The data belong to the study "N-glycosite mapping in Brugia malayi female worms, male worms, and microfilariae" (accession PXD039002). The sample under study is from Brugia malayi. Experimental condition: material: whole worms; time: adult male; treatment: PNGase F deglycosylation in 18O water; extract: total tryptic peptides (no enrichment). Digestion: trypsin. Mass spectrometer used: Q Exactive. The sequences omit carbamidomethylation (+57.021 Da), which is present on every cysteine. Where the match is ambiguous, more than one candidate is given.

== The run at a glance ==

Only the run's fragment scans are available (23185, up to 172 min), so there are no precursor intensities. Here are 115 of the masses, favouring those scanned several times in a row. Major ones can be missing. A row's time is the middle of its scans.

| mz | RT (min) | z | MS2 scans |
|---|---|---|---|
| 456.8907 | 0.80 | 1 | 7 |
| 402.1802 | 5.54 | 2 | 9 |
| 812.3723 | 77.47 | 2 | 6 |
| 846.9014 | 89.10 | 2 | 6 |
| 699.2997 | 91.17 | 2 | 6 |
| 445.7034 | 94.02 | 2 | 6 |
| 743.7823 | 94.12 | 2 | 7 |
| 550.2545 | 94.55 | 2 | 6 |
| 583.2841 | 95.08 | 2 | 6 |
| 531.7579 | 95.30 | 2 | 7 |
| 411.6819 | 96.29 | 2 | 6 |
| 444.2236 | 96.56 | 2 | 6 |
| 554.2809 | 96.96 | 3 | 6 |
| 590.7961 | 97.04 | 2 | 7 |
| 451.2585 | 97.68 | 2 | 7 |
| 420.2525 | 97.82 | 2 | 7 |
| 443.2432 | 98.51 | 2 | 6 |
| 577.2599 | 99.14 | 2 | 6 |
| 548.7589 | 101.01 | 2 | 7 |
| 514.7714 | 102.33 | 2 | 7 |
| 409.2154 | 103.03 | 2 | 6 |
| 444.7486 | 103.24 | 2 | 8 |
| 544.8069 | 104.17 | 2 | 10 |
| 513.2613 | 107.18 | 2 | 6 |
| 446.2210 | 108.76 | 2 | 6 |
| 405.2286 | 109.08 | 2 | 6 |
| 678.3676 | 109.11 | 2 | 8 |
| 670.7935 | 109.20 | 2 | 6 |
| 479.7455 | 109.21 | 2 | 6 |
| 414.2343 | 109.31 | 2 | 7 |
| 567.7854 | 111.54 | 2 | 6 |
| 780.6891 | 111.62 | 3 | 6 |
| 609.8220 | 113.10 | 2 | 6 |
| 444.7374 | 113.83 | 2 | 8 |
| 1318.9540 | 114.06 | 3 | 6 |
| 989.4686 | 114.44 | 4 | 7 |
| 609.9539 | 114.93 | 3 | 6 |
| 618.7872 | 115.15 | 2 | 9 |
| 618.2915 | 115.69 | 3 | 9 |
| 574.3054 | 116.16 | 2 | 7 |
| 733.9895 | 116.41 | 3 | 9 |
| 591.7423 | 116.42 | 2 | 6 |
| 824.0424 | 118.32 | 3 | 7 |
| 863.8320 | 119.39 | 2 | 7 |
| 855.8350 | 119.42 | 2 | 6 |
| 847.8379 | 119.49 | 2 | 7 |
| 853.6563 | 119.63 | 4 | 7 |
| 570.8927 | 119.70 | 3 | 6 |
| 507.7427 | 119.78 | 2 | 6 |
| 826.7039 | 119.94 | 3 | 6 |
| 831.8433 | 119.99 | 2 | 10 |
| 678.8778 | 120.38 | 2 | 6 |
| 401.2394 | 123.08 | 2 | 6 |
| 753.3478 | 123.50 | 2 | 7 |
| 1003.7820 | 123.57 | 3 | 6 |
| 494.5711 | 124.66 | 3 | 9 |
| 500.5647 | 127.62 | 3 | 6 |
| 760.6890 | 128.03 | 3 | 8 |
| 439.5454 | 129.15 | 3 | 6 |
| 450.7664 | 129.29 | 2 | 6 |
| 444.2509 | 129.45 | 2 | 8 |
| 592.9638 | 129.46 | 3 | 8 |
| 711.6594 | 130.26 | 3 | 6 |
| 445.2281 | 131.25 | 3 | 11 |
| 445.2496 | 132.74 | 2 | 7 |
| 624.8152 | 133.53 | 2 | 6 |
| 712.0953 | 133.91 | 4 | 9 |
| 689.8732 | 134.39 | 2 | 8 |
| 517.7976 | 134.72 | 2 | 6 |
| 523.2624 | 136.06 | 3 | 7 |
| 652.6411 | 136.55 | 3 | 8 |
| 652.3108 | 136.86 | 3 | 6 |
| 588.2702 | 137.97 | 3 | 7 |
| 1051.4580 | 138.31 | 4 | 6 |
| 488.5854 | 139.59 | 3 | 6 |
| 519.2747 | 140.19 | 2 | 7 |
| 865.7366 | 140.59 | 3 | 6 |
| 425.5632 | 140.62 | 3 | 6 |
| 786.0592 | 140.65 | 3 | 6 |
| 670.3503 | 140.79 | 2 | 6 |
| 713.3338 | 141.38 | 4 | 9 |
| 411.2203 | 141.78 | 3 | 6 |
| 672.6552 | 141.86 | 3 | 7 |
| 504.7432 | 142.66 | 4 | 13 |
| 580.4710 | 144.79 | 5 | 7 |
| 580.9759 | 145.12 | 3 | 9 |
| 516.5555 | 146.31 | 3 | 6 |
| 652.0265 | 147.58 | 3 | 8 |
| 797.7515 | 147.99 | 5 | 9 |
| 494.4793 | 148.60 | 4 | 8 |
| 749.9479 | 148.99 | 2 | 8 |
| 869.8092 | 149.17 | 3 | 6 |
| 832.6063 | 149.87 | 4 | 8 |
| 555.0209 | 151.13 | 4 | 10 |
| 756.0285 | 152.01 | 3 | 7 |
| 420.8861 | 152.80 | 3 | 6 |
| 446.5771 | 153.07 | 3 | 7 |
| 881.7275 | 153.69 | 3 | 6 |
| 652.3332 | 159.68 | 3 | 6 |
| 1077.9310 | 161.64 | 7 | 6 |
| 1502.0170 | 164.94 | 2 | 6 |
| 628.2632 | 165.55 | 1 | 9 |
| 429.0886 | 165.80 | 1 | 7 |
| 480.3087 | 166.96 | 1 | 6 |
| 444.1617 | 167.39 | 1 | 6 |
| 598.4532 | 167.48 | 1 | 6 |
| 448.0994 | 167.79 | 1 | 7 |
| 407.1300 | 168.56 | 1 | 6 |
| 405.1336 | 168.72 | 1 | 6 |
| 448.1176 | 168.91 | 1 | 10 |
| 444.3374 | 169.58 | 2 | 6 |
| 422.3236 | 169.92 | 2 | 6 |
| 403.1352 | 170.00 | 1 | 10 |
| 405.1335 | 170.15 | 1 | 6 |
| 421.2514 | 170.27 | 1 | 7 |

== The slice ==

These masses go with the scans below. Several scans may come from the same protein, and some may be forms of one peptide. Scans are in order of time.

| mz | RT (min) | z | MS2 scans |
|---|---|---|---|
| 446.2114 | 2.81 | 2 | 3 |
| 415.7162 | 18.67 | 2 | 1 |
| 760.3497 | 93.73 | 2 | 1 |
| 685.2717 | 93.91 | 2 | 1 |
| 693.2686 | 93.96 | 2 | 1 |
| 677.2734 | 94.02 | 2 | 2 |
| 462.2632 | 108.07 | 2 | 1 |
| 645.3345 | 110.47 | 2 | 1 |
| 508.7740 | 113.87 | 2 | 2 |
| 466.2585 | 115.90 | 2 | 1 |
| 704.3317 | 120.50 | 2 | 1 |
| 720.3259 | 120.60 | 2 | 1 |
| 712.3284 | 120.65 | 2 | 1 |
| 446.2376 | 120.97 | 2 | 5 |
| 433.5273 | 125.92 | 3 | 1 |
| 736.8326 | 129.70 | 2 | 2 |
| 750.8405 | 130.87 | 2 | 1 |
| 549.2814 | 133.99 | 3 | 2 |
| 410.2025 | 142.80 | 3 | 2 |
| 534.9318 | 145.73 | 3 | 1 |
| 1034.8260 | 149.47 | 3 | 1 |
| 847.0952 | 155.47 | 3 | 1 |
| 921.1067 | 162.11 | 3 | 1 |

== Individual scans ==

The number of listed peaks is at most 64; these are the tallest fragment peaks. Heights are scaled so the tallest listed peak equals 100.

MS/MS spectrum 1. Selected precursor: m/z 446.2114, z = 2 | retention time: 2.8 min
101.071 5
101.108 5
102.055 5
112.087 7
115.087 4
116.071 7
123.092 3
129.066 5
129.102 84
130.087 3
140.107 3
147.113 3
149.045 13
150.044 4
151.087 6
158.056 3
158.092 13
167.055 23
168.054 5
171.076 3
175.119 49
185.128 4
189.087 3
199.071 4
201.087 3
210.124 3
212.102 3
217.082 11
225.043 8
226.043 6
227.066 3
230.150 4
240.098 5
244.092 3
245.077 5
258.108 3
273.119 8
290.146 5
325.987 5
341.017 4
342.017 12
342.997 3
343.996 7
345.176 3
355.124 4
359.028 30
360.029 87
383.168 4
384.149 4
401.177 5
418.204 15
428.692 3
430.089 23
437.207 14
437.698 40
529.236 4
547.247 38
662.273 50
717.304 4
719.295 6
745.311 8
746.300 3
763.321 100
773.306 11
Leading candidate: KTDEQDR
Confidence in the match: 99%
Protein: Uncharacterized protein (Bma-clik-1, A0A7I4NMH9)
Peak labels: 175.119 [y1] | 290.146 [y2] | 418.204 [y3] | 547.247 [y4] | 662.273 [y5] | 763.321 [y6] | 230.150 [b2] | 345.176 [b3] | 717.304 [b6] | 158.092 [y1-NH3] | 273.119 [y2-NH3] | 401.177 [y3-NH3] | 529.236 [y4-H2O] | 745.311 [y6-H2O] | 746.300 [y6-NH3] | 101.108 [a1] | 437.207 [precursor-H2O++] | 437.698 [precursor-NH3++] | 189.087 [int. TD-CO] | 199.071 [int. TD-H2O] | 217.082 [int. TD] | 227.066 [int. DE-H2O] | 240.098 [int. EQ-H2O] | 244.092 [int. QD] | 245.077 [int. DE] | 258.108 [int. EQ] | 101.071 [immonium Q] | 102.055 [immonium E] | 112.087 [immonium R-NH3]

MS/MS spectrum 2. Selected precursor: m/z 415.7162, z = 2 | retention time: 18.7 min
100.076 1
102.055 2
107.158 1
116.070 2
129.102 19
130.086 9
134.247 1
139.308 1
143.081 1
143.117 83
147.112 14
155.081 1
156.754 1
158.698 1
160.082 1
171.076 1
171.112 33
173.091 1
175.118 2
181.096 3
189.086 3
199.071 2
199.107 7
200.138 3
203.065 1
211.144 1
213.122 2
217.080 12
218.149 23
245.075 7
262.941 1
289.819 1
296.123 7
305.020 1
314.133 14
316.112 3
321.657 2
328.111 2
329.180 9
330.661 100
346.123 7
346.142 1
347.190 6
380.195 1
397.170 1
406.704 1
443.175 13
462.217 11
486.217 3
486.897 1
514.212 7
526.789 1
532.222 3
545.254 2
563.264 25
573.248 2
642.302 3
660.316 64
Leading candidate: AVPTDEAK
Confidence in the match: 99%
Protein: BMA-RAB-11.1 (bma-rab-11.1, A0A0K0JE46)
Peak labels: 147.112 [y1] | 218.149 [y2] | 347.190 [y3] | 462.217 [y4] | 563.264 [y5] | 660.316 [y6] | 330.661 [y6++] | 380.195 [y7++] | 171.112 [b2] | 129.102 [y1-H2O] | 130.086 [y1-NH3] | 200.138 [y2-H2O] | 329.180 [y3-H2O] | 545.254 [y5-H2O] | 642.302 [y6-H2O] | 321.657 [y6-H2O++] | 143.117 [a2] | 406.704 [precursor-H2O++] | 181.096 [int. PT-H2O] | 189.086 [int. TD-CO] | 199.071 [int. TD-H2O] | 199.107 [int. PT] | 217.080 [int. TD] | 245.075 [int. DE] | 296.123 [int. PTD-H2O] | 314.133 [int. PTD] | 316.112 [int. DEA] | 328.111 [int. TDE-H2O] | 346.123 [int. TDE] | 443.175 [int. PTDE] | 514.212 [int. PTDEA] | 102.055 [immonium E]

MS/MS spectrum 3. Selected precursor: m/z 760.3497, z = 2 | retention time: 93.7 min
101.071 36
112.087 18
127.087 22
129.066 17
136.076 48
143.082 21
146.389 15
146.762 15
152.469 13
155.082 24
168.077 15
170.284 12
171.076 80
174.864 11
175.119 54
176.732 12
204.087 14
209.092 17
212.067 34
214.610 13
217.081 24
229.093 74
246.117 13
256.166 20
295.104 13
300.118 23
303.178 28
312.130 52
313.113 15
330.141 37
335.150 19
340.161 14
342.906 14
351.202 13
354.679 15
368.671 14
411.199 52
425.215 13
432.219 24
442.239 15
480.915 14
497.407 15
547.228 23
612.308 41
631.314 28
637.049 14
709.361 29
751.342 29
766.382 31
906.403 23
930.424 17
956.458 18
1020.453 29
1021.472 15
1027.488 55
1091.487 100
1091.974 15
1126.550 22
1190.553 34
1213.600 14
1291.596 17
Leading candidate: NNTVANM[+15.9949]QAQEQR
Confidence in the match: 99%
Protein: Uncharacterized protein (Bma-clik-1, A0A7I4NMH9)
Peak labels: 175.119 [y1] | 303.178 [y2] | 432.219 [y3] | 631.314 [y5] | 906.403 [y7] | 1020.453 [y8] | 1091.487 [y9] | 1190.553 [y10] | 1291.596 [y11] | 229.093 [b2] | 330.141 [b3] | 956.458 [y8-CH4SO] | 1027.488 [y9-CH4SO] | 1126.550 [y10-CH4SO] | 212.067 [b2-NH3] | 312.130 [b3-H2O] | 313.113 [b3-NH3] | 411.199 [b4-H2O] | 751.342 [precursor-H2O++] | 101.071 [immonium Q] | 112.087 [immonium R-NH3]

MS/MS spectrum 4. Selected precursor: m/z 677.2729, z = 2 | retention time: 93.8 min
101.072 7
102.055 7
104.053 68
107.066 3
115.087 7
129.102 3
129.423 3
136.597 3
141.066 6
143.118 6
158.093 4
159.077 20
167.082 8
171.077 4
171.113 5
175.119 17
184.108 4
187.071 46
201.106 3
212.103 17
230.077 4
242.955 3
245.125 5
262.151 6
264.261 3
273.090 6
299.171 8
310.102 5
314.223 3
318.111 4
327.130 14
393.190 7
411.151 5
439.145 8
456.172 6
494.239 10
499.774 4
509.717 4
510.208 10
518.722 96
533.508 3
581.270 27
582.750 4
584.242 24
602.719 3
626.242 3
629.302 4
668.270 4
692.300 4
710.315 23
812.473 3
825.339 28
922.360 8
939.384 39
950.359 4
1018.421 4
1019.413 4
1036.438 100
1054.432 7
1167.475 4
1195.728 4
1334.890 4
Leading candidate: GEMPNDESTMSR
Confidence in the match: 99%
Protein: Uncharacterized protein (Bma-clik-1, A0A7I4NMH9)
Peak labels: 175.119 [y1] | 262.151 [y2] | 393.190 [y3] | 494.239 [y4] | 581.270 [y5] | 710.315 [y6] | 825.339 [y7] | 939.384 [y8] | 1036.438 [y9] | 518.722 [y9++] | 1167.475 [y10] | 584.242 [y10++] | 187.071 [b2] | 318.111 [b3] | 158.093 [y1-NH3] | 245.125 [y2-NH3] | 692.300 [y6-H2O] | 922.360 [y8-NH3] | 1018.421 [y9-H2O] | 1019.413 [y9-NH3] | 509.717 [y9-H2O++] | 510.208 [y9-NH3++] | 159.077 [a2] | 668.270 [precursor-H2O++] | 184.108 [int. PN-CO] | 212.103 [int. PN] | 230.077 [int. ND] | 327.130 [int. PND] | 456.172 [int. PNDE] | 102.055 [immonium E] | 104.053 [immonium M]

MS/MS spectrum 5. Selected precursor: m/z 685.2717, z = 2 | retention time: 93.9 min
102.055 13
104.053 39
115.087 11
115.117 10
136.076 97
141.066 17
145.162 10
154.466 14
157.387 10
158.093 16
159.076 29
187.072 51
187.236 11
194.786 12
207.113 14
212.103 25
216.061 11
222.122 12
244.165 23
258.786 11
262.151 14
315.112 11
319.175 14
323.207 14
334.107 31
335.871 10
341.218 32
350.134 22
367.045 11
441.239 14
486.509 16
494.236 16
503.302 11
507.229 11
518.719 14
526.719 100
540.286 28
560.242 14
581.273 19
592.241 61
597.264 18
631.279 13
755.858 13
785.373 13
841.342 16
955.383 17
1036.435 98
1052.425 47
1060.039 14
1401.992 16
Relative to scan 4, this peptide measures about 16.00 Da heavier. Shared peaks include that scan's b2 and y2. Shifted by that mass, divided by the ion's charge: scan 4's y5 to 597.264, y7 to 841.342, y8 to 955.383, y9 to 1052.425, y9++ to 526.719.
Leading candidate: GEMPNDESTM[+15.9949]SR
Confidence in the match: 75%
Next best: GEM[+15.9949]PNDESTMSR, 20%
The peaks do not settle the modification site.
Protein: Uncharacterized protein (Bma-clik-1, A0A7I4NMH9)
Peak labels for the first candidate: 262.151 [y2] | 597.264 [y5] | 841.342 [y7] | 955.383 [y8] | 1052.425 [y9] | 526.719 [y9++] | 592.241 [y10++] | 187.072 [b2] | 158.093 [y1-NH3] | 560.242 [y10-CH4SO++] | 159.076 [a2] | 102.055 [immonium E] | 104.053 [immonium M]

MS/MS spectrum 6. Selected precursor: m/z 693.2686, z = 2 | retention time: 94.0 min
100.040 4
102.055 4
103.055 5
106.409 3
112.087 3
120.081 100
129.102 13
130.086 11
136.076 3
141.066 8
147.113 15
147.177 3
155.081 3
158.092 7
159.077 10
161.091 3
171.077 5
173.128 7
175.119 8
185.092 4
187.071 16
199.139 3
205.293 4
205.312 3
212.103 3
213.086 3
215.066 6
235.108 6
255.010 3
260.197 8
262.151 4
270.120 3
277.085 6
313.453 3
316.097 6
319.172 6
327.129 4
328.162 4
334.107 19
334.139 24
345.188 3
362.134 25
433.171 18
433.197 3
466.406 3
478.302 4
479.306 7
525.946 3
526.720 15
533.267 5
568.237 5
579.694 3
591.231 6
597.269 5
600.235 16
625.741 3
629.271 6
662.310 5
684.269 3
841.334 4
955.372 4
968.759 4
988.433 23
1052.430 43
Relative to scan 4, the neutral mass is about 31.99 Da heavier. The peaks in common include that scan's b2, y1 and y2. Moved by the same mass, divided by the ion's charge: that scan's y10++ to 600.235.
Leading candidate: GEM[+15.9949]PNDESTM[+15.9949]SR
Confidence in the match: 99%
Protein: Uncharacterized protein (Bma-clik-1, A0A7I4NMH9)
Peak labels: 175.119 [y1] | 262.151 [y2] | 597.269 [y5] | 841.334 [y7] | 955.372 [y8] | 1052.430 [y9] | 526.720 [y9++] | 600.235 [y10++] | 187.071 [b2] | 334.107 [b3] | 158.092 [y1-NH3] | 345.188 [y3-CH4SO] | 533.267 [y5-CH4SO] | 662.310 [y6-CH4SO] | 988.433 [y9-CH4SO] | 568.237 [y10-CH4SO++] | 591.231 [y10-H2O++] | 316.097 [b3-H2O] | 159.077 [a2] | 684.269 [precursor-H2O++] | 327.129 [int. PND] | 102.055 [immonium E] | 112.087 [immonium R-NH3]

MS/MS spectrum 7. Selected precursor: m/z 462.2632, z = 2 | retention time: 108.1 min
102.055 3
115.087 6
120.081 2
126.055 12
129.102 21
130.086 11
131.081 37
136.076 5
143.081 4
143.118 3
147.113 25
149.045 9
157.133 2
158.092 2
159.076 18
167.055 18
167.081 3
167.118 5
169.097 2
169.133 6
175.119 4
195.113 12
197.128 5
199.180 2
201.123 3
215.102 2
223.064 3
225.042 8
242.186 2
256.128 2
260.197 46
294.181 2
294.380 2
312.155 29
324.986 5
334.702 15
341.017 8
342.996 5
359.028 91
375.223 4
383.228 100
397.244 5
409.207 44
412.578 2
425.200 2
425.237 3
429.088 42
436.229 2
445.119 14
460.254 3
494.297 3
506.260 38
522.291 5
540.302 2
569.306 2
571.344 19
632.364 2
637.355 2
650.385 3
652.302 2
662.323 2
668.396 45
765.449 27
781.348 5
Leading candidate: SAPPPVDIK
Confidence in the match: 99%
Protein: Uncharacterized protein (Bma-clik-1, A0A7I4NMH9)
Peak labels: 147.113 [y1] | 260.197 [y2] | 375.223 [y3] | 571.344 [y5] | 668.396 [y6] | 334.702 [y6++] | 765.449 [y7] | 383.228 [y7++] | 159.076 [b2] | 256.128 [b3] | 129.102 [y1-H2O] | 130.086 [y1-NH3] | 242.186 [y2-H2O] | 650.385 [y6-H2O] | 131.081 [a2] | 167.118 [int. PP-CO] | 169.097 [int. AP] | 169.133 [int. PV-CO] | 195.113 [int. PP] | 197.128 [int. PV] | 215.102 [int. VD] | 294.181 [int. PPV] | 312.155 [int. PVD] | 409.207 [int. PPVD] | 425.237 [int. PVDI] | 506.260 [int. PPPVD] | 522.291 [int. PPVDI]

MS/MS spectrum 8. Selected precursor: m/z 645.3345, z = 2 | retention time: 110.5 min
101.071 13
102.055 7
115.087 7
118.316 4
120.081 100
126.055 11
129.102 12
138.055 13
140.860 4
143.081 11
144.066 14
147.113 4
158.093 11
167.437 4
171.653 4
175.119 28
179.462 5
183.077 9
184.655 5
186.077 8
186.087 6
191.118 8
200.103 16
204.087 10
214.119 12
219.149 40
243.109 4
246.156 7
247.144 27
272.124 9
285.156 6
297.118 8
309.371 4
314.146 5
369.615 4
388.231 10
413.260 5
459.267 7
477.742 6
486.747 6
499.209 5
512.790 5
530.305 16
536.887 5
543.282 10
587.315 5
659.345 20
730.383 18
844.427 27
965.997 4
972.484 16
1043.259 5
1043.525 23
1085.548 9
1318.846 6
Leading candidate: VFAQNAEAAAAAR
Confidence in the match: 99%
Protein: Bm9249 (Bm9249, A0A0H5SI32)
Peak labels: 175.119 [y1] | 246.156 [y2] | 388.231 [y4] | 459.267 [y5] | 530.305 [y6] | 659.345 [y7] | 730.383 [y8] | 844.427 [y9] | 972.484 [y10] | 486.747 [y10++] | 1043.525 [y11] | 247.144 [b2] | 158.093 [y1-NH3] | 477.742 [y10-H2O++] | 219.149 [a2] | 115.087 [int. AA-CO] | 143.081 [int. AA] | 186.087 [int. NA] | 200.103 [int. AQ] | 214.119 [int. AAA] | 243.109 [int. QN] | 272.124 [int. AEA] | 285.156 [int. AAAA] | 314.146 [int. AQN] | 101.071 [immonium Q] | 102.055 [immonium E] | 120.081 [immonium F]

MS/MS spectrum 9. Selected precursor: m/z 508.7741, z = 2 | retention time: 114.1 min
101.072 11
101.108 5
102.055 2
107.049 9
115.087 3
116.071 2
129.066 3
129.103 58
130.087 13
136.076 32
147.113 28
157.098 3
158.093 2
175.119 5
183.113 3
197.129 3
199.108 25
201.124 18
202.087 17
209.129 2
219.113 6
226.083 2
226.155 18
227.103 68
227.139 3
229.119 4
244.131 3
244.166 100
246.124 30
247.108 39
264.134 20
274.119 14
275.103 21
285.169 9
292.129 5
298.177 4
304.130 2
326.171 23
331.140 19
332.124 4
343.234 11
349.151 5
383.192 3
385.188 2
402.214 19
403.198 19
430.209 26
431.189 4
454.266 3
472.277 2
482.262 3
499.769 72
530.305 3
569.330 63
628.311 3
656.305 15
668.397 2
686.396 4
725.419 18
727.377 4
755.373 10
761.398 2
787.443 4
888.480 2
Leading candidate: QYGVPEVPK
Confidence in the match: 99%
Protein: Uncharacterized protein (Bma-clik-1, A0A7I4NMH9)
Peak labels: 147.113 [y1] | 244.166 [y2] | 343.234 [y3] | 472.277 [y4] | 569.330 [y5] | 285.169 [y5++] | 668.397 [y6] | 725.419 [y7] | 888.480 [y8] | 292.129 [b2] | 349.151 [b3] | 129.103 [y1-H2O] | 130.087 [y1-NH3] | 226.155 [y2-H2O] | 227.139 [y2-NH3] | 454.266 [y4-H2O] | 274.119 [b2-H2O] | 275.103 [b2-NH3] | 331.140 [b3-H2O] | 332.124 [b3-NH3] | 430.209 [b4-H2O] | 431.189 [b4-NH3] | 656.305 [b6-H2O] | 755.373 [b7-H2O] | 101.072 [a1] | 264.134 [a2] | 499.769 [precursor-H2O++] | 157.098 [int. GV] | 197.129 [int. VP] | 199.108 [int. PE-CO] | 201.124 [int. EV-CO] | 227.103 [int. PE] | 229.119 [int. EV] | 326.171 [int. VPE] | 383.192 [int. GVPE] | 101.108 [immonium K] | 102.055 [immonium E] | 136.076 [immonium Y]

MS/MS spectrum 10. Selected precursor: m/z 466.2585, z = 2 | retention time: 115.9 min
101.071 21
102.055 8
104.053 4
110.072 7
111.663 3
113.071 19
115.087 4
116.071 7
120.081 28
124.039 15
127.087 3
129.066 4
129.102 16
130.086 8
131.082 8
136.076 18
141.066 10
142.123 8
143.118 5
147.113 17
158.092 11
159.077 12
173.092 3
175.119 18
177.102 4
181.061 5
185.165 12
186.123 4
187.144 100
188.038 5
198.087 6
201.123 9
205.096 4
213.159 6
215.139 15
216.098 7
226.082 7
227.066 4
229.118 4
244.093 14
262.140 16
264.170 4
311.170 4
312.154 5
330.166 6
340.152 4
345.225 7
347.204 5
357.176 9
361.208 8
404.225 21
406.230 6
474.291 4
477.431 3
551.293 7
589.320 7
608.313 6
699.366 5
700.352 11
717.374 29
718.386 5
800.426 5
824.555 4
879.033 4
Leading candidate: TIQDIVDK
Confidence in the match: 99%
Protein: Bm9249 (Bm9249, A0A0H5SI32)
Peak labels: 147.113 [y1] | 262.140 [y2] | 361.208 [y3] | 474.291 [y4] | 589.320 [y5] | 717.374 [y6] | 215.139 [b2] | 129.102 [y1-H2O] | 130.086 [y1-NH3] | 699.366 [y6-H2O] | 700.352 [y6-NH3] | 187.144 [a2] | 357.176 [int. IQD] | 101.071 [immonium Q]

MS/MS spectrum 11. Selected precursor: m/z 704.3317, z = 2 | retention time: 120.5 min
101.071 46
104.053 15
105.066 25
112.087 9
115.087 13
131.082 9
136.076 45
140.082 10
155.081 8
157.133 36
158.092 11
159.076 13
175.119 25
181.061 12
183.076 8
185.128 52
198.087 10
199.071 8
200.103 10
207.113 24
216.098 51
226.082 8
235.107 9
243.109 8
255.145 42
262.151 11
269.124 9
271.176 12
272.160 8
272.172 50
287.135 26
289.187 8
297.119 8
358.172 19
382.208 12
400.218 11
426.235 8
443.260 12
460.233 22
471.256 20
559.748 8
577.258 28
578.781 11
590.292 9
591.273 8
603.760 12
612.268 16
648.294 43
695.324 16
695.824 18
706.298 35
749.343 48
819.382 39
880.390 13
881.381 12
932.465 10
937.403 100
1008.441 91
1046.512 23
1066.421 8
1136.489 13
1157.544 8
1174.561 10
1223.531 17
Leading candidate: LASQAGMTGMGMPR
Confidence in the match: 99%
Protein: Uncharacterized protein (Bma-clik-1, A0A7I4NMH9)
Peak labels: 175.119 [y1] | 272.172 [y2] | 460.233 [y4] | 591.273 [y5] | 648.294 [y6] | 749.343 [y7] | 880.390 [y8] | 937.403 [y9] | 1008.441 [y10] | 1223.531 [y12] | 612.268 [y12++] | 185.128 [b2] | 272.160 [b3] | 400.218 [b4] | 471.256 [b5] | 1136.489 [b12] | 158.092 [y1-NH3] | 255.145 [y2-NH3] | 559.748 [y11-H2O++] | 603.760 [y12-NH3++] | 382.208 [b4-H2O] | 157.133 [a2] | 443.260 [a5] | 695.324 [precursor-H2O++] | 131.082 [int. AS-CO] | 159.076 [int. AS] | 198.087 [int. SQ-H2O] | 200.103 [int. QA] | 216.098 [int. SQ] | 269.124 [int. ASQ-H2O] | 287.135 [int. ASQ] | 358.172 [int. ASQA] | 101.071 [immonium Q] | 104.053 [immonium M] | 112.087 [immonium R-NH3] | 695.824 [precursor-H2O++ M+1]

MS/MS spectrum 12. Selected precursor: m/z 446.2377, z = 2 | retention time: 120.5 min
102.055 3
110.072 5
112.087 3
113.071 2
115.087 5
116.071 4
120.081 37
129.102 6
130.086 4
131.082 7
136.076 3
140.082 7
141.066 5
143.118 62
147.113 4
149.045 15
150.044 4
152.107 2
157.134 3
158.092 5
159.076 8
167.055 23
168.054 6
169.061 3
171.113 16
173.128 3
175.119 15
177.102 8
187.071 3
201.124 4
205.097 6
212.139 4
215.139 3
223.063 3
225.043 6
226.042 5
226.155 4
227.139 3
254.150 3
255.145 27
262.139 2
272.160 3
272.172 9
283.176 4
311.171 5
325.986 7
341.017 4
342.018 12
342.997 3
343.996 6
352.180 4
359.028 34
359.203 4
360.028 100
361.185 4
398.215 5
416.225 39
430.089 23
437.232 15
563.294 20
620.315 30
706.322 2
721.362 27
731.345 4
Leading candidate: GLTGFGSPR
Confidence in the match: 99%
Protein: Uncharacterized protein (Bma-clik-1, A0A7I4NMH9)
Peak labels: 175.119 [y1] | 272.172 [y2] | 359.203 [y3] | 416.225 [y4] | 563.294 [y5] | 721.362 [y7] | 361.185 [y7++] | 171.113 [b2] | 272.160 [b3] | 158.092 [y1-NH3] | 255.145 [y2-NH3] | 398.215 [y4-H2O] | 352.180 [y7-H2O++] | 254.150 [b3-H2O] | 311.171 [b4-H2O] | 143.118 [a2] | 437.232 [precursor-H2O++] | 131.082 [int. TG-CO] | 141.066 [int. TG-H2O] | 159.076 [int. TG] | 177.102 [int. GF-CO] | 205.097 [int. GF] | 215.139 [int. LT] | 112.087 [immonium R-NH3] | 120.081 [immonium F]

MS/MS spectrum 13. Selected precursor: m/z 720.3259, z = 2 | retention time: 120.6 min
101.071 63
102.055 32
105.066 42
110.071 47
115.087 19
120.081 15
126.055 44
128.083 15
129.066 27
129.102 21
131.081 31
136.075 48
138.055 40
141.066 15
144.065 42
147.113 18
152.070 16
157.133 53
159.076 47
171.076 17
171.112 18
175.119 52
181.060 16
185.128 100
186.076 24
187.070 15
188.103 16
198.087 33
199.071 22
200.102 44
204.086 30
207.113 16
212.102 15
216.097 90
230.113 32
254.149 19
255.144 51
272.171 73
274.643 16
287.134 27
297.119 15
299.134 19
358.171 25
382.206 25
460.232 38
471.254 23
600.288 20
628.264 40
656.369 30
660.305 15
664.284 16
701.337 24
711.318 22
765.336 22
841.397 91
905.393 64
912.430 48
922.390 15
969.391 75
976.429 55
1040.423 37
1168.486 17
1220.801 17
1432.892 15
Relative to scan 11, this peptide measures about 31.99 Da heavier. The peaks in common include that scan's b2, b5, y1, y2 and y4. Shifted by that mass, divided by the ion's charge: scan 11's b12 to 1168.486, y9 to 969.391, y10 to 1040.423, y12++ to 628.264.
Leading candidate: LASQAGM[+15.9949]TGM[+15.9949]GMPR
Confidence in the match: 95%
Protein: Uncharacterized protein (Bma-clik-1, A0A7I4NMH9)
Peak labels: 175.119 [y1] | 272.171 [y2] | 460.232 [y4] | 664.284 [y6] | 765.336 [y7] | 969.391 [y9] | 1040.423 [y10] | 628.264 [y12++] | 185.128 [b2] | 471.254 [b5] | 1168.486 [b12] | 255.144 [y2-NH3] | 600.288 [y6-CH4SO] | 701.337 [y7-CH4SO] | 905.393 [y9-CH4SO] | 976.429 [y10-CH4SO] | 254.149 [b3-H2O] | 382.206 [b4-H2O] | 157.133 [a2] | 711.318 [precursor-H2O++] | 287.134 [int. ASQ] | 358.171 [int. ASQA] | 101.071 [immonium Q]

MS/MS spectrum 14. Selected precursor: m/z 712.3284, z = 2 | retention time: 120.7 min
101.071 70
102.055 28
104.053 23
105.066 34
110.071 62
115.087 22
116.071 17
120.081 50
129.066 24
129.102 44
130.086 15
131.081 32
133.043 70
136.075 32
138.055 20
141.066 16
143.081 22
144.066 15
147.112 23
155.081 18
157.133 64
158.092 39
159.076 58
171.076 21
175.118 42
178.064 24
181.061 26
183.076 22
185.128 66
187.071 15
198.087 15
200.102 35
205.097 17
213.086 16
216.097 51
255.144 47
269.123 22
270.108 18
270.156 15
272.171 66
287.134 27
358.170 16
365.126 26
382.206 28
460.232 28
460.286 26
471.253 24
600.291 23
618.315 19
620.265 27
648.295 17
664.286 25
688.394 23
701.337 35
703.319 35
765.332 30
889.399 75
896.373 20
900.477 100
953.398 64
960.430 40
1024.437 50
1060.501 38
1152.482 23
Compared with scan 13, the neutral mass is about 16.00 Da lighter. Shared peaks include that scan's b2, b5, y1, y2, y4, y6 and y7. Moved by the same mass, divided by the ion's charge: that scan's b12 to 1152.482, y9 to 953.398, y10 to 1024.437, y12++ to 620.265.
Leading candidate: LASQAGMTGM[+15.9949]GMPR
Confidence in the match: 90%
Protein: Uncharacterized protein (Bma-clik-1, A0A7I4NMH9)
Peak labels: 175.118 [y1] | 272.171 [y2] | 460.232 [y4] | 664.286 [y6] | 765.332 [y7] | 896.373 [y8] | 953.398 [y9] | 1024.437 [y10] | 620.265 [y12++] | 185.128 [b2] | 471.253 [b5] | 1152.482 [b12] | 158.092 [y1-NH3] | 255.144 [y2-NH3] | 600.291 [y6-CH4SO] | 701.337 [y7-CH4SO] | 889.399 [y9-CH4SO] | 960.430 [y10-CH4SO] | 382.206 [b4-H2O] | 157.133 [a2] | 703.319 [precursor-H2O++] | 269.123 [int. ASQ-H2O] | 287.134 [int. ASQ] | 358.170 [int. ASQA] | 101.071 [immonium Q] | 104.053 [immonium M]

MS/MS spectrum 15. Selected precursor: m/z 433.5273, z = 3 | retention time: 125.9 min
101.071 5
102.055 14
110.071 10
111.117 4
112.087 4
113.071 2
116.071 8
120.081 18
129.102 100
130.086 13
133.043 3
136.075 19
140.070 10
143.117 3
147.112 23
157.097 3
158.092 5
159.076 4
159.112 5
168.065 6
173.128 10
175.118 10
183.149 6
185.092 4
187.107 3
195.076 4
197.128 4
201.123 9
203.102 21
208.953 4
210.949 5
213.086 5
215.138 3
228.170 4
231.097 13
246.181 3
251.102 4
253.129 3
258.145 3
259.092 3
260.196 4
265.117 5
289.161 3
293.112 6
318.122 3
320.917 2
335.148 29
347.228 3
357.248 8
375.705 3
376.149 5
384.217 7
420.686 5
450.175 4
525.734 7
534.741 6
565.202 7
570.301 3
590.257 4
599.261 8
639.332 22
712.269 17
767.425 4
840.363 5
Leading candidate: TEEVKFDDCR
Confidence in the match: 99%
Protein: Bm9249 (Bm9249, A0A0H5SI32)
Peak labels: 175.118 [y1] | 335.148 [y2] | 450.175 [y3] | 565.202 [y4] | 712.269 [y5] | 840.363 [y6] | 420.686 [y6++] | 534.741 [y8++] | 599.261 [y9++] | 231.097 [b2] | 158.092 [y1-NH3] | 318.122 [y2-NH3] | 525.734 [y8-H2O++] | 590.257 [y9-H2O++] | 213.086 [b2-H2O] | 203.102 [a2] | 102.055 [immonium E] | 112.087 [immonium R-NH3] | 120.081 [immonium F] | 133.043 [immonium C(cam)]

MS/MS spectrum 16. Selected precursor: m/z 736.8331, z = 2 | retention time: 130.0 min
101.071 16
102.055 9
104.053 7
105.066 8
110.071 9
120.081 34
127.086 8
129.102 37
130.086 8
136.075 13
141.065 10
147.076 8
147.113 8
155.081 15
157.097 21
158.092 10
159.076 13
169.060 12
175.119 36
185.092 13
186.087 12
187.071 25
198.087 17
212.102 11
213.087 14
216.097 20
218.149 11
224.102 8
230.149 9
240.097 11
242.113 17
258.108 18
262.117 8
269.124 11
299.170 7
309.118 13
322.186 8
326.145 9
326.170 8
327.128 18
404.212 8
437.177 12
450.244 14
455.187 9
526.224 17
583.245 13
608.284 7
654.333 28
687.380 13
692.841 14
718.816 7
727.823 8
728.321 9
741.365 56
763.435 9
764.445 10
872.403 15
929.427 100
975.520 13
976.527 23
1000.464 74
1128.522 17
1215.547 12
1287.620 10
Leading candidate: EGASQAGMSGFGAFR
Confidence in the match: 99%
Protein: Uncharacterized protein (Bma-clik-1, A0A7I4NMH9)
Peak labels: 175.119 [y1] | 322.186 [y2] | 450.244 [y4] | 654.333 [y6] | 741.365 [y7] | 872.403 [y8] | 929.427 [y9] | 1000.464 [y10] | 1128.522 [y11] | 1215.547 [y12] | 608.284 [y12++] | 187.071 [b2] | 258.108 [b3] | 158.092 [y1-NH3] | 169.060 [b2-H2O] | 240.097 [b3-H2O] | 327.128 [b4-H2O] | 455.187 [b5-H2O] | 526.224 [b6-H2O] | 583.245 [b7-H2O] | 102.055 [a1] | 159.076 [a2] | 727.823 [precursor-H2O++] | 728.321 [precursor-NH3++] | 198.087 [int. SQ-H2O] | 216.097 [int. SQ] | 262.117 [int. GFG] | 101.071 [immonium Q] | 104.053 [immonium M] | 120.081 [immonium F]

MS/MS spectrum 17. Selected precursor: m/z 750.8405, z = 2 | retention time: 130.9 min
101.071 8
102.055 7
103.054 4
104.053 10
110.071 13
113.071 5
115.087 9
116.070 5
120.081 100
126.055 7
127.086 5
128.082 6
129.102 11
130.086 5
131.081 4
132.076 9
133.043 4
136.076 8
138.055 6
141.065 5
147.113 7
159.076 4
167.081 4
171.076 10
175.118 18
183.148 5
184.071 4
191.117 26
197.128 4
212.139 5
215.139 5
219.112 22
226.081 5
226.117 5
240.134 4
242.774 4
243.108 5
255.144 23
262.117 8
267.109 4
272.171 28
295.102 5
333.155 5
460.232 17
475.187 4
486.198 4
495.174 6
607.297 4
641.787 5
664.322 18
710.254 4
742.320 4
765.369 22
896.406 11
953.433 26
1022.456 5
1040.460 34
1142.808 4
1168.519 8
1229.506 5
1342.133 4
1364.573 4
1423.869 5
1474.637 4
Leading candidate: FANQSGMTGFGMPR
Confidence in the match: 99%
Protein: Uncharacterized protein (Bma-clik-1, A0A7I4NMH9)
Peak labels: 175.118 [y1] | 272.171 [y2] | 460.232 [y4] | 607.297 [y5] | 664.322 [y6] | 765.369 [y7] | 896.406 [y8] | 953.433 [y9] | 1040.460 [y10] | 1168.519 [y11] | 641.787 [y12++] | 219.112 [b2] | 333.155 [b3] | 1229.506 [b12] | 255.144 [y2-NH3] | 1022.456 [y10-H2O] | 191.117 [a2] | 742.320 [precursor-NH3++] | 131.081 [int. TG-CO] | 141.065 [int. TG-H2O] | 159.076 [int. TG] | 243.108 [int. NQ] | 262.117 [int. GFG] | 101.071 [immonium Q] | 104.053 [immonium M] | 120.081 [immonium F]

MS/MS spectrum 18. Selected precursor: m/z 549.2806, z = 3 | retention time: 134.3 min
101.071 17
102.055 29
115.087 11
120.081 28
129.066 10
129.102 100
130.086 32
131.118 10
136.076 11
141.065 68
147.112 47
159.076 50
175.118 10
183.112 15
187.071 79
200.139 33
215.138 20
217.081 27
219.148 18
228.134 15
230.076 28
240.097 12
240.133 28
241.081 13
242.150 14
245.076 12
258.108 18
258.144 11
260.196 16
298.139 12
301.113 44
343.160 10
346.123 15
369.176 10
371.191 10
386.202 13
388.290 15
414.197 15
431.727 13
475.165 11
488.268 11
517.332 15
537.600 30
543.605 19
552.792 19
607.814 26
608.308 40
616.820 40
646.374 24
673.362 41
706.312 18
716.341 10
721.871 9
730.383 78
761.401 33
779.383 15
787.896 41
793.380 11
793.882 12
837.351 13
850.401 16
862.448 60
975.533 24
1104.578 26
Leading candidate: ADNLQEITDEEKIK
Confidence in the match: 99%
Protein: Uncharacterized protein (Bma-clik-1, A0A7I4NMH9)
Peak labels: 147.112 [y1] | 260.196 [y2] | 388.290 [y3] | 517.332 [y4] | 646.374 [y5] | 761.401 [y6] | 862.448 [y7] | 431.727 [y7++] | 975.533 [y8] | 488.268 [y8++] | 1104.578 [y9] | 552.792 [y9++] | 616.820 [y10++] | 673.362 [y11++] | 730.383 [y12++] | 787.896 [y13++] | 187.071 [b2] | 301.113 [b3] | 414.197 [b4] | 129.102 [y1-H2O] | 130.086 [y1-NH3] | 607.814 [y10-H2O++] | 608.308 [y10-NH3++] | 721.871 [y12-NH3++] | 779.383 [y13-NH3++] | 159.076 [a2] | 386.202 [a4] | 543.605 [precursor-NH3+++] | 200.139 [int. NL-CO] | 215.138 [int. IT] | 217.081 [int. TD] | 228.134 [int. NL] | 230.076 [int. DN] | 240.097 [int. QE-H2O] | 240.133 [int. EK-H2O] | 242.150 [int. LQ] | 245.076 [int. DE] | 258.108 [int. QE] | 258.144 [int. EK] | 343.160 [int. DNL] | 346.123 [int. TDE] | 371.191 [int. LQE] | 475.165 [int. TDEE] | 101.071 [immonium Q] | 102.055 [immonium E]

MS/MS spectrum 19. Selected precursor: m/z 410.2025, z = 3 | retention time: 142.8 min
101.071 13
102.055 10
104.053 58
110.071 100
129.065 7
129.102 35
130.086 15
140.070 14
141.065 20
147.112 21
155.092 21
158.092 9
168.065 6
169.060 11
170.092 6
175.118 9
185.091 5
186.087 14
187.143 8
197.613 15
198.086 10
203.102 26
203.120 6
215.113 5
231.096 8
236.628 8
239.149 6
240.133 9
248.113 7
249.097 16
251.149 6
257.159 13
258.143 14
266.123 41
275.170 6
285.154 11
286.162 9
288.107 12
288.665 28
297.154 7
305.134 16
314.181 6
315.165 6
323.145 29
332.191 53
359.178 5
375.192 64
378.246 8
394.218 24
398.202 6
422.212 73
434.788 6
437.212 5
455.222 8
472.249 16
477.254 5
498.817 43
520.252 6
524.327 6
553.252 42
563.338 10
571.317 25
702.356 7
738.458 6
Leading candidate: no peptide assigned

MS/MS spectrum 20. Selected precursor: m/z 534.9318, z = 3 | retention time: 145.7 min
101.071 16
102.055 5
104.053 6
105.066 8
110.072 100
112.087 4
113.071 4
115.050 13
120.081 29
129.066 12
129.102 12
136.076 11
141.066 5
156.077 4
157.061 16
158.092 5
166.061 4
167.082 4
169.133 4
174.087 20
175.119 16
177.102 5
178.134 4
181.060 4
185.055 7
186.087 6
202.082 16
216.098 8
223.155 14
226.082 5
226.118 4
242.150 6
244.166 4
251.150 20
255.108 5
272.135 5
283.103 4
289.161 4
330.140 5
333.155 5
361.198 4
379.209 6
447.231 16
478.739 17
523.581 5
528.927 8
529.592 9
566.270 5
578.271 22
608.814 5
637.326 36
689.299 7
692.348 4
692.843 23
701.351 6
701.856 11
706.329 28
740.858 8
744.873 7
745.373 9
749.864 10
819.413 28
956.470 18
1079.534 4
Leading candidate: NSQGFIHLQMGTNR
Confidence in the match: 99%
Protein: Uncharacterized protein (Bma-clik-1, A0A7I4NMH9)
Peak labels: 175.119 [y1] | 289.161 [y2] | 447.231 [y4] | 578.271 [y5] | 706.329 [y6] | 819.413 [y7] | 956.470 [y8] | 478.739 [y8++] | 608.814 [y10++] | 637.326 [y11++] | 701.351 [y12++] | 744.873 [y13++] | 202.082 [b2] | 330.140 [b3] | 158.092 [y1-NH3] | 272.135 [y2-NH3] | 689.299 [y6-NH3] | 692.348 [y12-H2O++] | 692.843 [y12-NH3++] | 185.055 [b2-NH3] | 174.087 [a2] | 528.927 [precursor-H2O+++] | 186.087 [int. QG] | 216.098 [int. SQ] | 223.155 [int. IH-CO] | 242.150 [int. LQ] | 251.150 [int. IH] | 333.155 [int. QGF] | 379.209 [int. HLQ] | 101.071 [immonium Q] | 104.053 [immonium M] | 110.072 [immonium H] | 112.087 [immonium R-NH3] | 120.081 [immonium F] | 745.373 [y13++ M+1]

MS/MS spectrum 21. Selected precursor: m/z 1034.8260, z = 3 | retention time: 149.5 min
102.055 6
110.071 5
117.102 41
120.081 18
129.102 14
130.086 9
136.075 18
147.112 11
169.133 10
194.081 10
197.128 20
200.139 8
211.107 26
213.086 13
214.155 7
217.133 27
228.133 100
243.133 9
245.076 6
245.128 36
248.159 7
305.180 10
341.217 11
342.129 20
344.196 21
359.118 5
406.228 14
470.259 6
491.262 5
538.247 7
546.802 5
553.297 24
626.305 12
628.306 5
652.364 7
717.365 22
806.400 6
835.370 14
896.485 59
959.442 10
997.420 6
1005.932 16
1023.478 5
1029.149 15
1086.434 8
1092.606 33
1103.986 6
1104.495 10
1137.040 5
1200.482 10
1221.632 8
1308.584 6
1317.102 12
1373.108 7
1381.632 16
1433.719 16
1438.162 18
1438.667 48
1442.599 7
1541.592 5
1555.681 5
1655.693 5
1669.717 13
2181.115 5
Leading candidate: VQIEGGDDQNRVDENPDEPVPFVFTGTK
Confidence in the match: 99%
Protein: Bm9249 (Bm9249, A0A0H5SI32)
Peak labels: 147.112 [y1] | 248.159 [y2] | 305.180 [y3] | 406.228 [y4] | 553.297 [y5] | 652.364 [y6] | 896.485 [y8] | 1092.606 [y10] | 546.802 [y10++] | 1221.632 [y11] | 1433.719 [y13] | 717.365 [y13++] | 1317.102 [y24++] | 1381.632 [y25++] | 1438.162 [y26++] | 228.133 [b2] | 341.217 [b3] | 470.259 [b4] | 1555.681 [b14] | 1669.717 [b15] | 835.370 [b15++] | 1005.932 [b18++] | 1103.986 [b20++] | 129.102 [y1-H2O] | 130.086 [y1-NH3] | 1308.584 [y24-NH3++] | 1373.108 [y25-NH3++] | 211.107 [b2-NH3] | 997.420 [b18-NH3++] | 200.139 [a2] | 1029.149 [precursor-NH3+++] | 169.133 [int. PV-CO] | 197.128 [int. PV] | 213.086 [int. PD] | 217.133 [int. PF-CO] | 243.133 [int. IE] | 245.076 [int. DE] | 245.128 [int. PF] | 342.129 [int. PDE] | 344.196 [int. VPF] | 359.118 [int. DDQ] | 491.262 [int. PFVF] | 538.247 [int. PDEPV] | 102.055 [immonium E] | 120.081 [immonium F] | 1104.495 [b20++ M+1] | 1438.667 [y26++ M+1]

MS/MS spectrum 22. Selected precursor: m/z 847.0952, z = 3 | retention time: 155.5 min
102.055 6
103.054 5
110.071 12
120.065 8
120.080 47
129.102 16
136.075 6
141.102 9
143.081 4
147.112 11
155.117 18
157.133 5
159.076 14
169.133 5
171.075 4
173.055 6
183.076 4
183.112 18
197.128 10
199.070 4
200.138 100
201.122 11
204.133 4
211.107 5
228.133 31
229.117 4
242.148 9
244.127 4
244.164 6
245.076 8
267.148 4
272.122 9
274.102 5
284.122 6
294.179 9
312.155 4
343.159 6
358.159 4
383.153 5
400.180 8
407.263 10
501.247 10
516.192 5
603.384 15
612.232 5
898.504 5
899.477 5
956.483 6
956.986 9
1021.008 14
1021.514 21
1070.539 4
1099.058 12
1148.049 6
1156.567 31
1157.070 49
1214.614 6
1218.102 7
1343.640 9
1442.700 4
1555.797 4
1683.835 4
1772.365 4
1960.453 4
Leading candidate: NIDGVEDIQLVESNDGHTPVLFK
Confidence in the match: 99%
Protein: Bm9249 (Bm9249, A0A0H5SI32)
Peak labels: 147.112 [y1] | 294.179 [y2] | 407.263 [y3] | 204.133 [y3++] | 603.384 [y5] | 898.504 [y8] | 1214.614 [y11] | 1343.640 [y12] | 1442.700 [y13] | 1555.797 [y14] | 1683.835 [y15] | 956.483 [y17++] | 1021.008 [y18++] | 1070.539 [y19++] | 1099.058 [y20++] | 1156.567 [y21++] | 228.133 [b2] | 343.159 [b3] | 400.180 [b4] | 129.102 [y1-H2O] | 1148.049 [y21-NH3++] | 211.107 [b2-NH3] | 383.153 [b4-NH3] | 200.138 [a2] | 169.133 [int. PV-CO] | 173.055 [int. DG] | 197.128 [int. PV] | 201.122 [int. ID-CO] | 229.117 [int. ID] | 242.148 [int. IQ] | 245.076 [int. ED] | 272.122 [int. DGV] | 358.159 [int. EDI] | 102.055 [immonium E] | 110.071 [immonium H] | 120.080 [immonium F] | 956.986 [y17++ M+1] | 1021.514 [y18++ M+1] | 1157.070 [y21++ M+1]

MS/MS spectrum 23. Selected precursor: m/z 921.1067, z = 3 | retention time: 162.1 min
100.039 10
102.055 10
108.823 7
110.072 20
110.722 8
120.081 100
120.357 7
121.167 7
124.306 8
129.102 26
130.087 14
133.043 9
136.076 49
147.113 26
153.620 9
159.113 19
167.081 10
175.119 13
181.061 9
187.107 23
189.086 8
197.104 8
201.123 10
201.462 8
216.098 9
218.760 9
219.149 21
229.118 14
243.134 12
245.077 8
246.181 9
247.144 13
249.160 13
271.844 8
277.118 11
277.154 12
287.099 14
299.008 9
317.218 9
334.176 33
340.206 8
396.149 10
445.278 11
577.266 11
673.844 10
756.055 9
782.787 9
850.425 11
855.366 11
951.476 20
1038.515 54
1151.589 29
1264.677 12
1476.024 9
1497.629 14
Leading candidate: SVFVEYDEEN[+0.9840]GNLLLSTFEEQAVK
Confidence in the match: 75%
Next best: SVFVEYDEENGN[+0.9840]LLLSTFEEQAVK, 15%
Protein: Bm9249 (Bm9249, A0A0H5SI32)
Peak labels for the first candidate: 147.113 [y1] | 246.181 [y2] | 317.218 [y3] | 159.113 [y3++] | 445.278 [y4] | 850.425 [y7] | 951.476 [y8] | 1038.515 [y9] | 1151.589 [y10] | 1264.677 [y11] | 187.107 [b2] | 334.176 [b3] | 1497.629 [b13] | 129.102 [y1-H2O] | 130.087 [y1-NH3] | 189.086 [int. ST] | 201.123 [int. LS] | 219.149 [int. VF-CO] | 229.118 [int. VE] | 245.077 [int. DE] | 247.144 [int. VF] | 277.118 [int. FE] | 287.099 [int. N[+0.9840]GN] | 102.055 [immonium E] | 120.081 [immonium F] | 136.076 [immonium Y]

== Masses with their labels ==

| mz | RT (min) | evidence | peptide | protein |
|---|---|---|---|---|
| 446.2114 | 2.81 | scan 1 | KTDEQDR | Bma-clik-1 |
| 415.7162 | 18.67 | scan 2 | AVPTDEAK | bma-rab-11.1 |
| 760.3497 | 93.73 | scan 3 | NNTVANM[+15.9949]QAQEQR | Bma-clik-1 |
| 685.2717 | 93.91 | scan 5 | GEMPNDESTM[+15.9949]SR (site uncertain) | Bma-clik-1 |
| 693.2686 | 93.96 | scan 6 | GEM[+15.9949]PNDESTM[+15.9949]SR | Bma-clik-1 |
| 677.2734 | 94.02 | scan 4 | GEMPNDESTMSR | Bma-clik-1 |
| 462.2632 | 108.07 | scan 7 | SAPPPVDIK | Bma-clik-1 |
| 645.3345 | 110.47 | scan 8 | VFAQNAEAAAAAR | Bm9249 (A0A0H5SI32) |
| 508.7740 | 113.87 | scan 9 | QYGVPEVPK | Bma-clik-1 |
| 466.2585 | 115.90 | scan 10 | TIQDIVDK | Bm9249 (A0A0H5SI32) |
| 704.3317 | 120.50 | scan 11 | LASQAGMTGMGMPR | Bma-clik-1 |
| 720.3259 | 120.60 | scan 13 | LASQAGM[+15.9949]TGM[+15.9949]GMPR | Bma-clik-1 |
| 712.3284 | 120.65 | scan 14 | LASQAGMTGM[+15.9949]GMPR | Bma-clik-1 |
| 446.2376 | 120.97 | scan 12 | GLTGFGSPR | Bma-clik-1 |
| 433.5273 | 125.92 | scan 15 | TEEVKFDDCR | Bm9249 (A0A0H5SI32) |
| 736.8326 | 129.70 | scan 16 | EGASQAGMSGFGAFR | Bma-clik-1 |
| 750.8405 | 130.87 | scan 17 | FANQSGMTGFGMPR | Bma-clik-1 |
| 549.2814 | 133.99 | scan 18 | ADNLQEITDEEKIK | Bma-clik-1 |
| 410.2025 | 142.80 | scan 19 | unlabelled | - |
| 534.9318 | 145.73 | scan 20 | NSQGFIHLQMGTNR | Bma-clik-1 |
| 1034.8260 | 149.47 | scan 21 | VQIEGGDDQNRVDENPDEPVPFVFTGTK | Bm9249 (A0A0H5SI32) |
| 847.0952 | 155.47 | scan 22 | NIDGVEDIQLVESNDGHTPVLFK | Bm9249 (A0A0H5SI32) |
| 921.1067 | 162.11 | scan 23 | SVFVEYDEEN[+0.9840]GNLLLSTFEEQAVK (uncertain) | Bm9249 (A0A0H5SI32) |

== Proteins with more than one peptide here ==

- Scans 1, 3, 4, 5, 6, 7, 9, 11, 12, 13, 14, 16, 17, 18 and 20: 11 peptides of Uncharacterized protein (Bma-clik-1, A0A7I4NMH9). These scans cover residues 51-59, 66-74, 133-146, 166-174, 210-223, 229-263, 275-286 and 293-320 of its 405 residues.
- Scans 8, 10, 15, 21, 22 and 23: 6 peptides of Bm9249 (Bm9249, A0A0H5SI32). These scans cover residues 35-44, 152-175, 242-277, 304-311 and 317-344 of its 487 residues.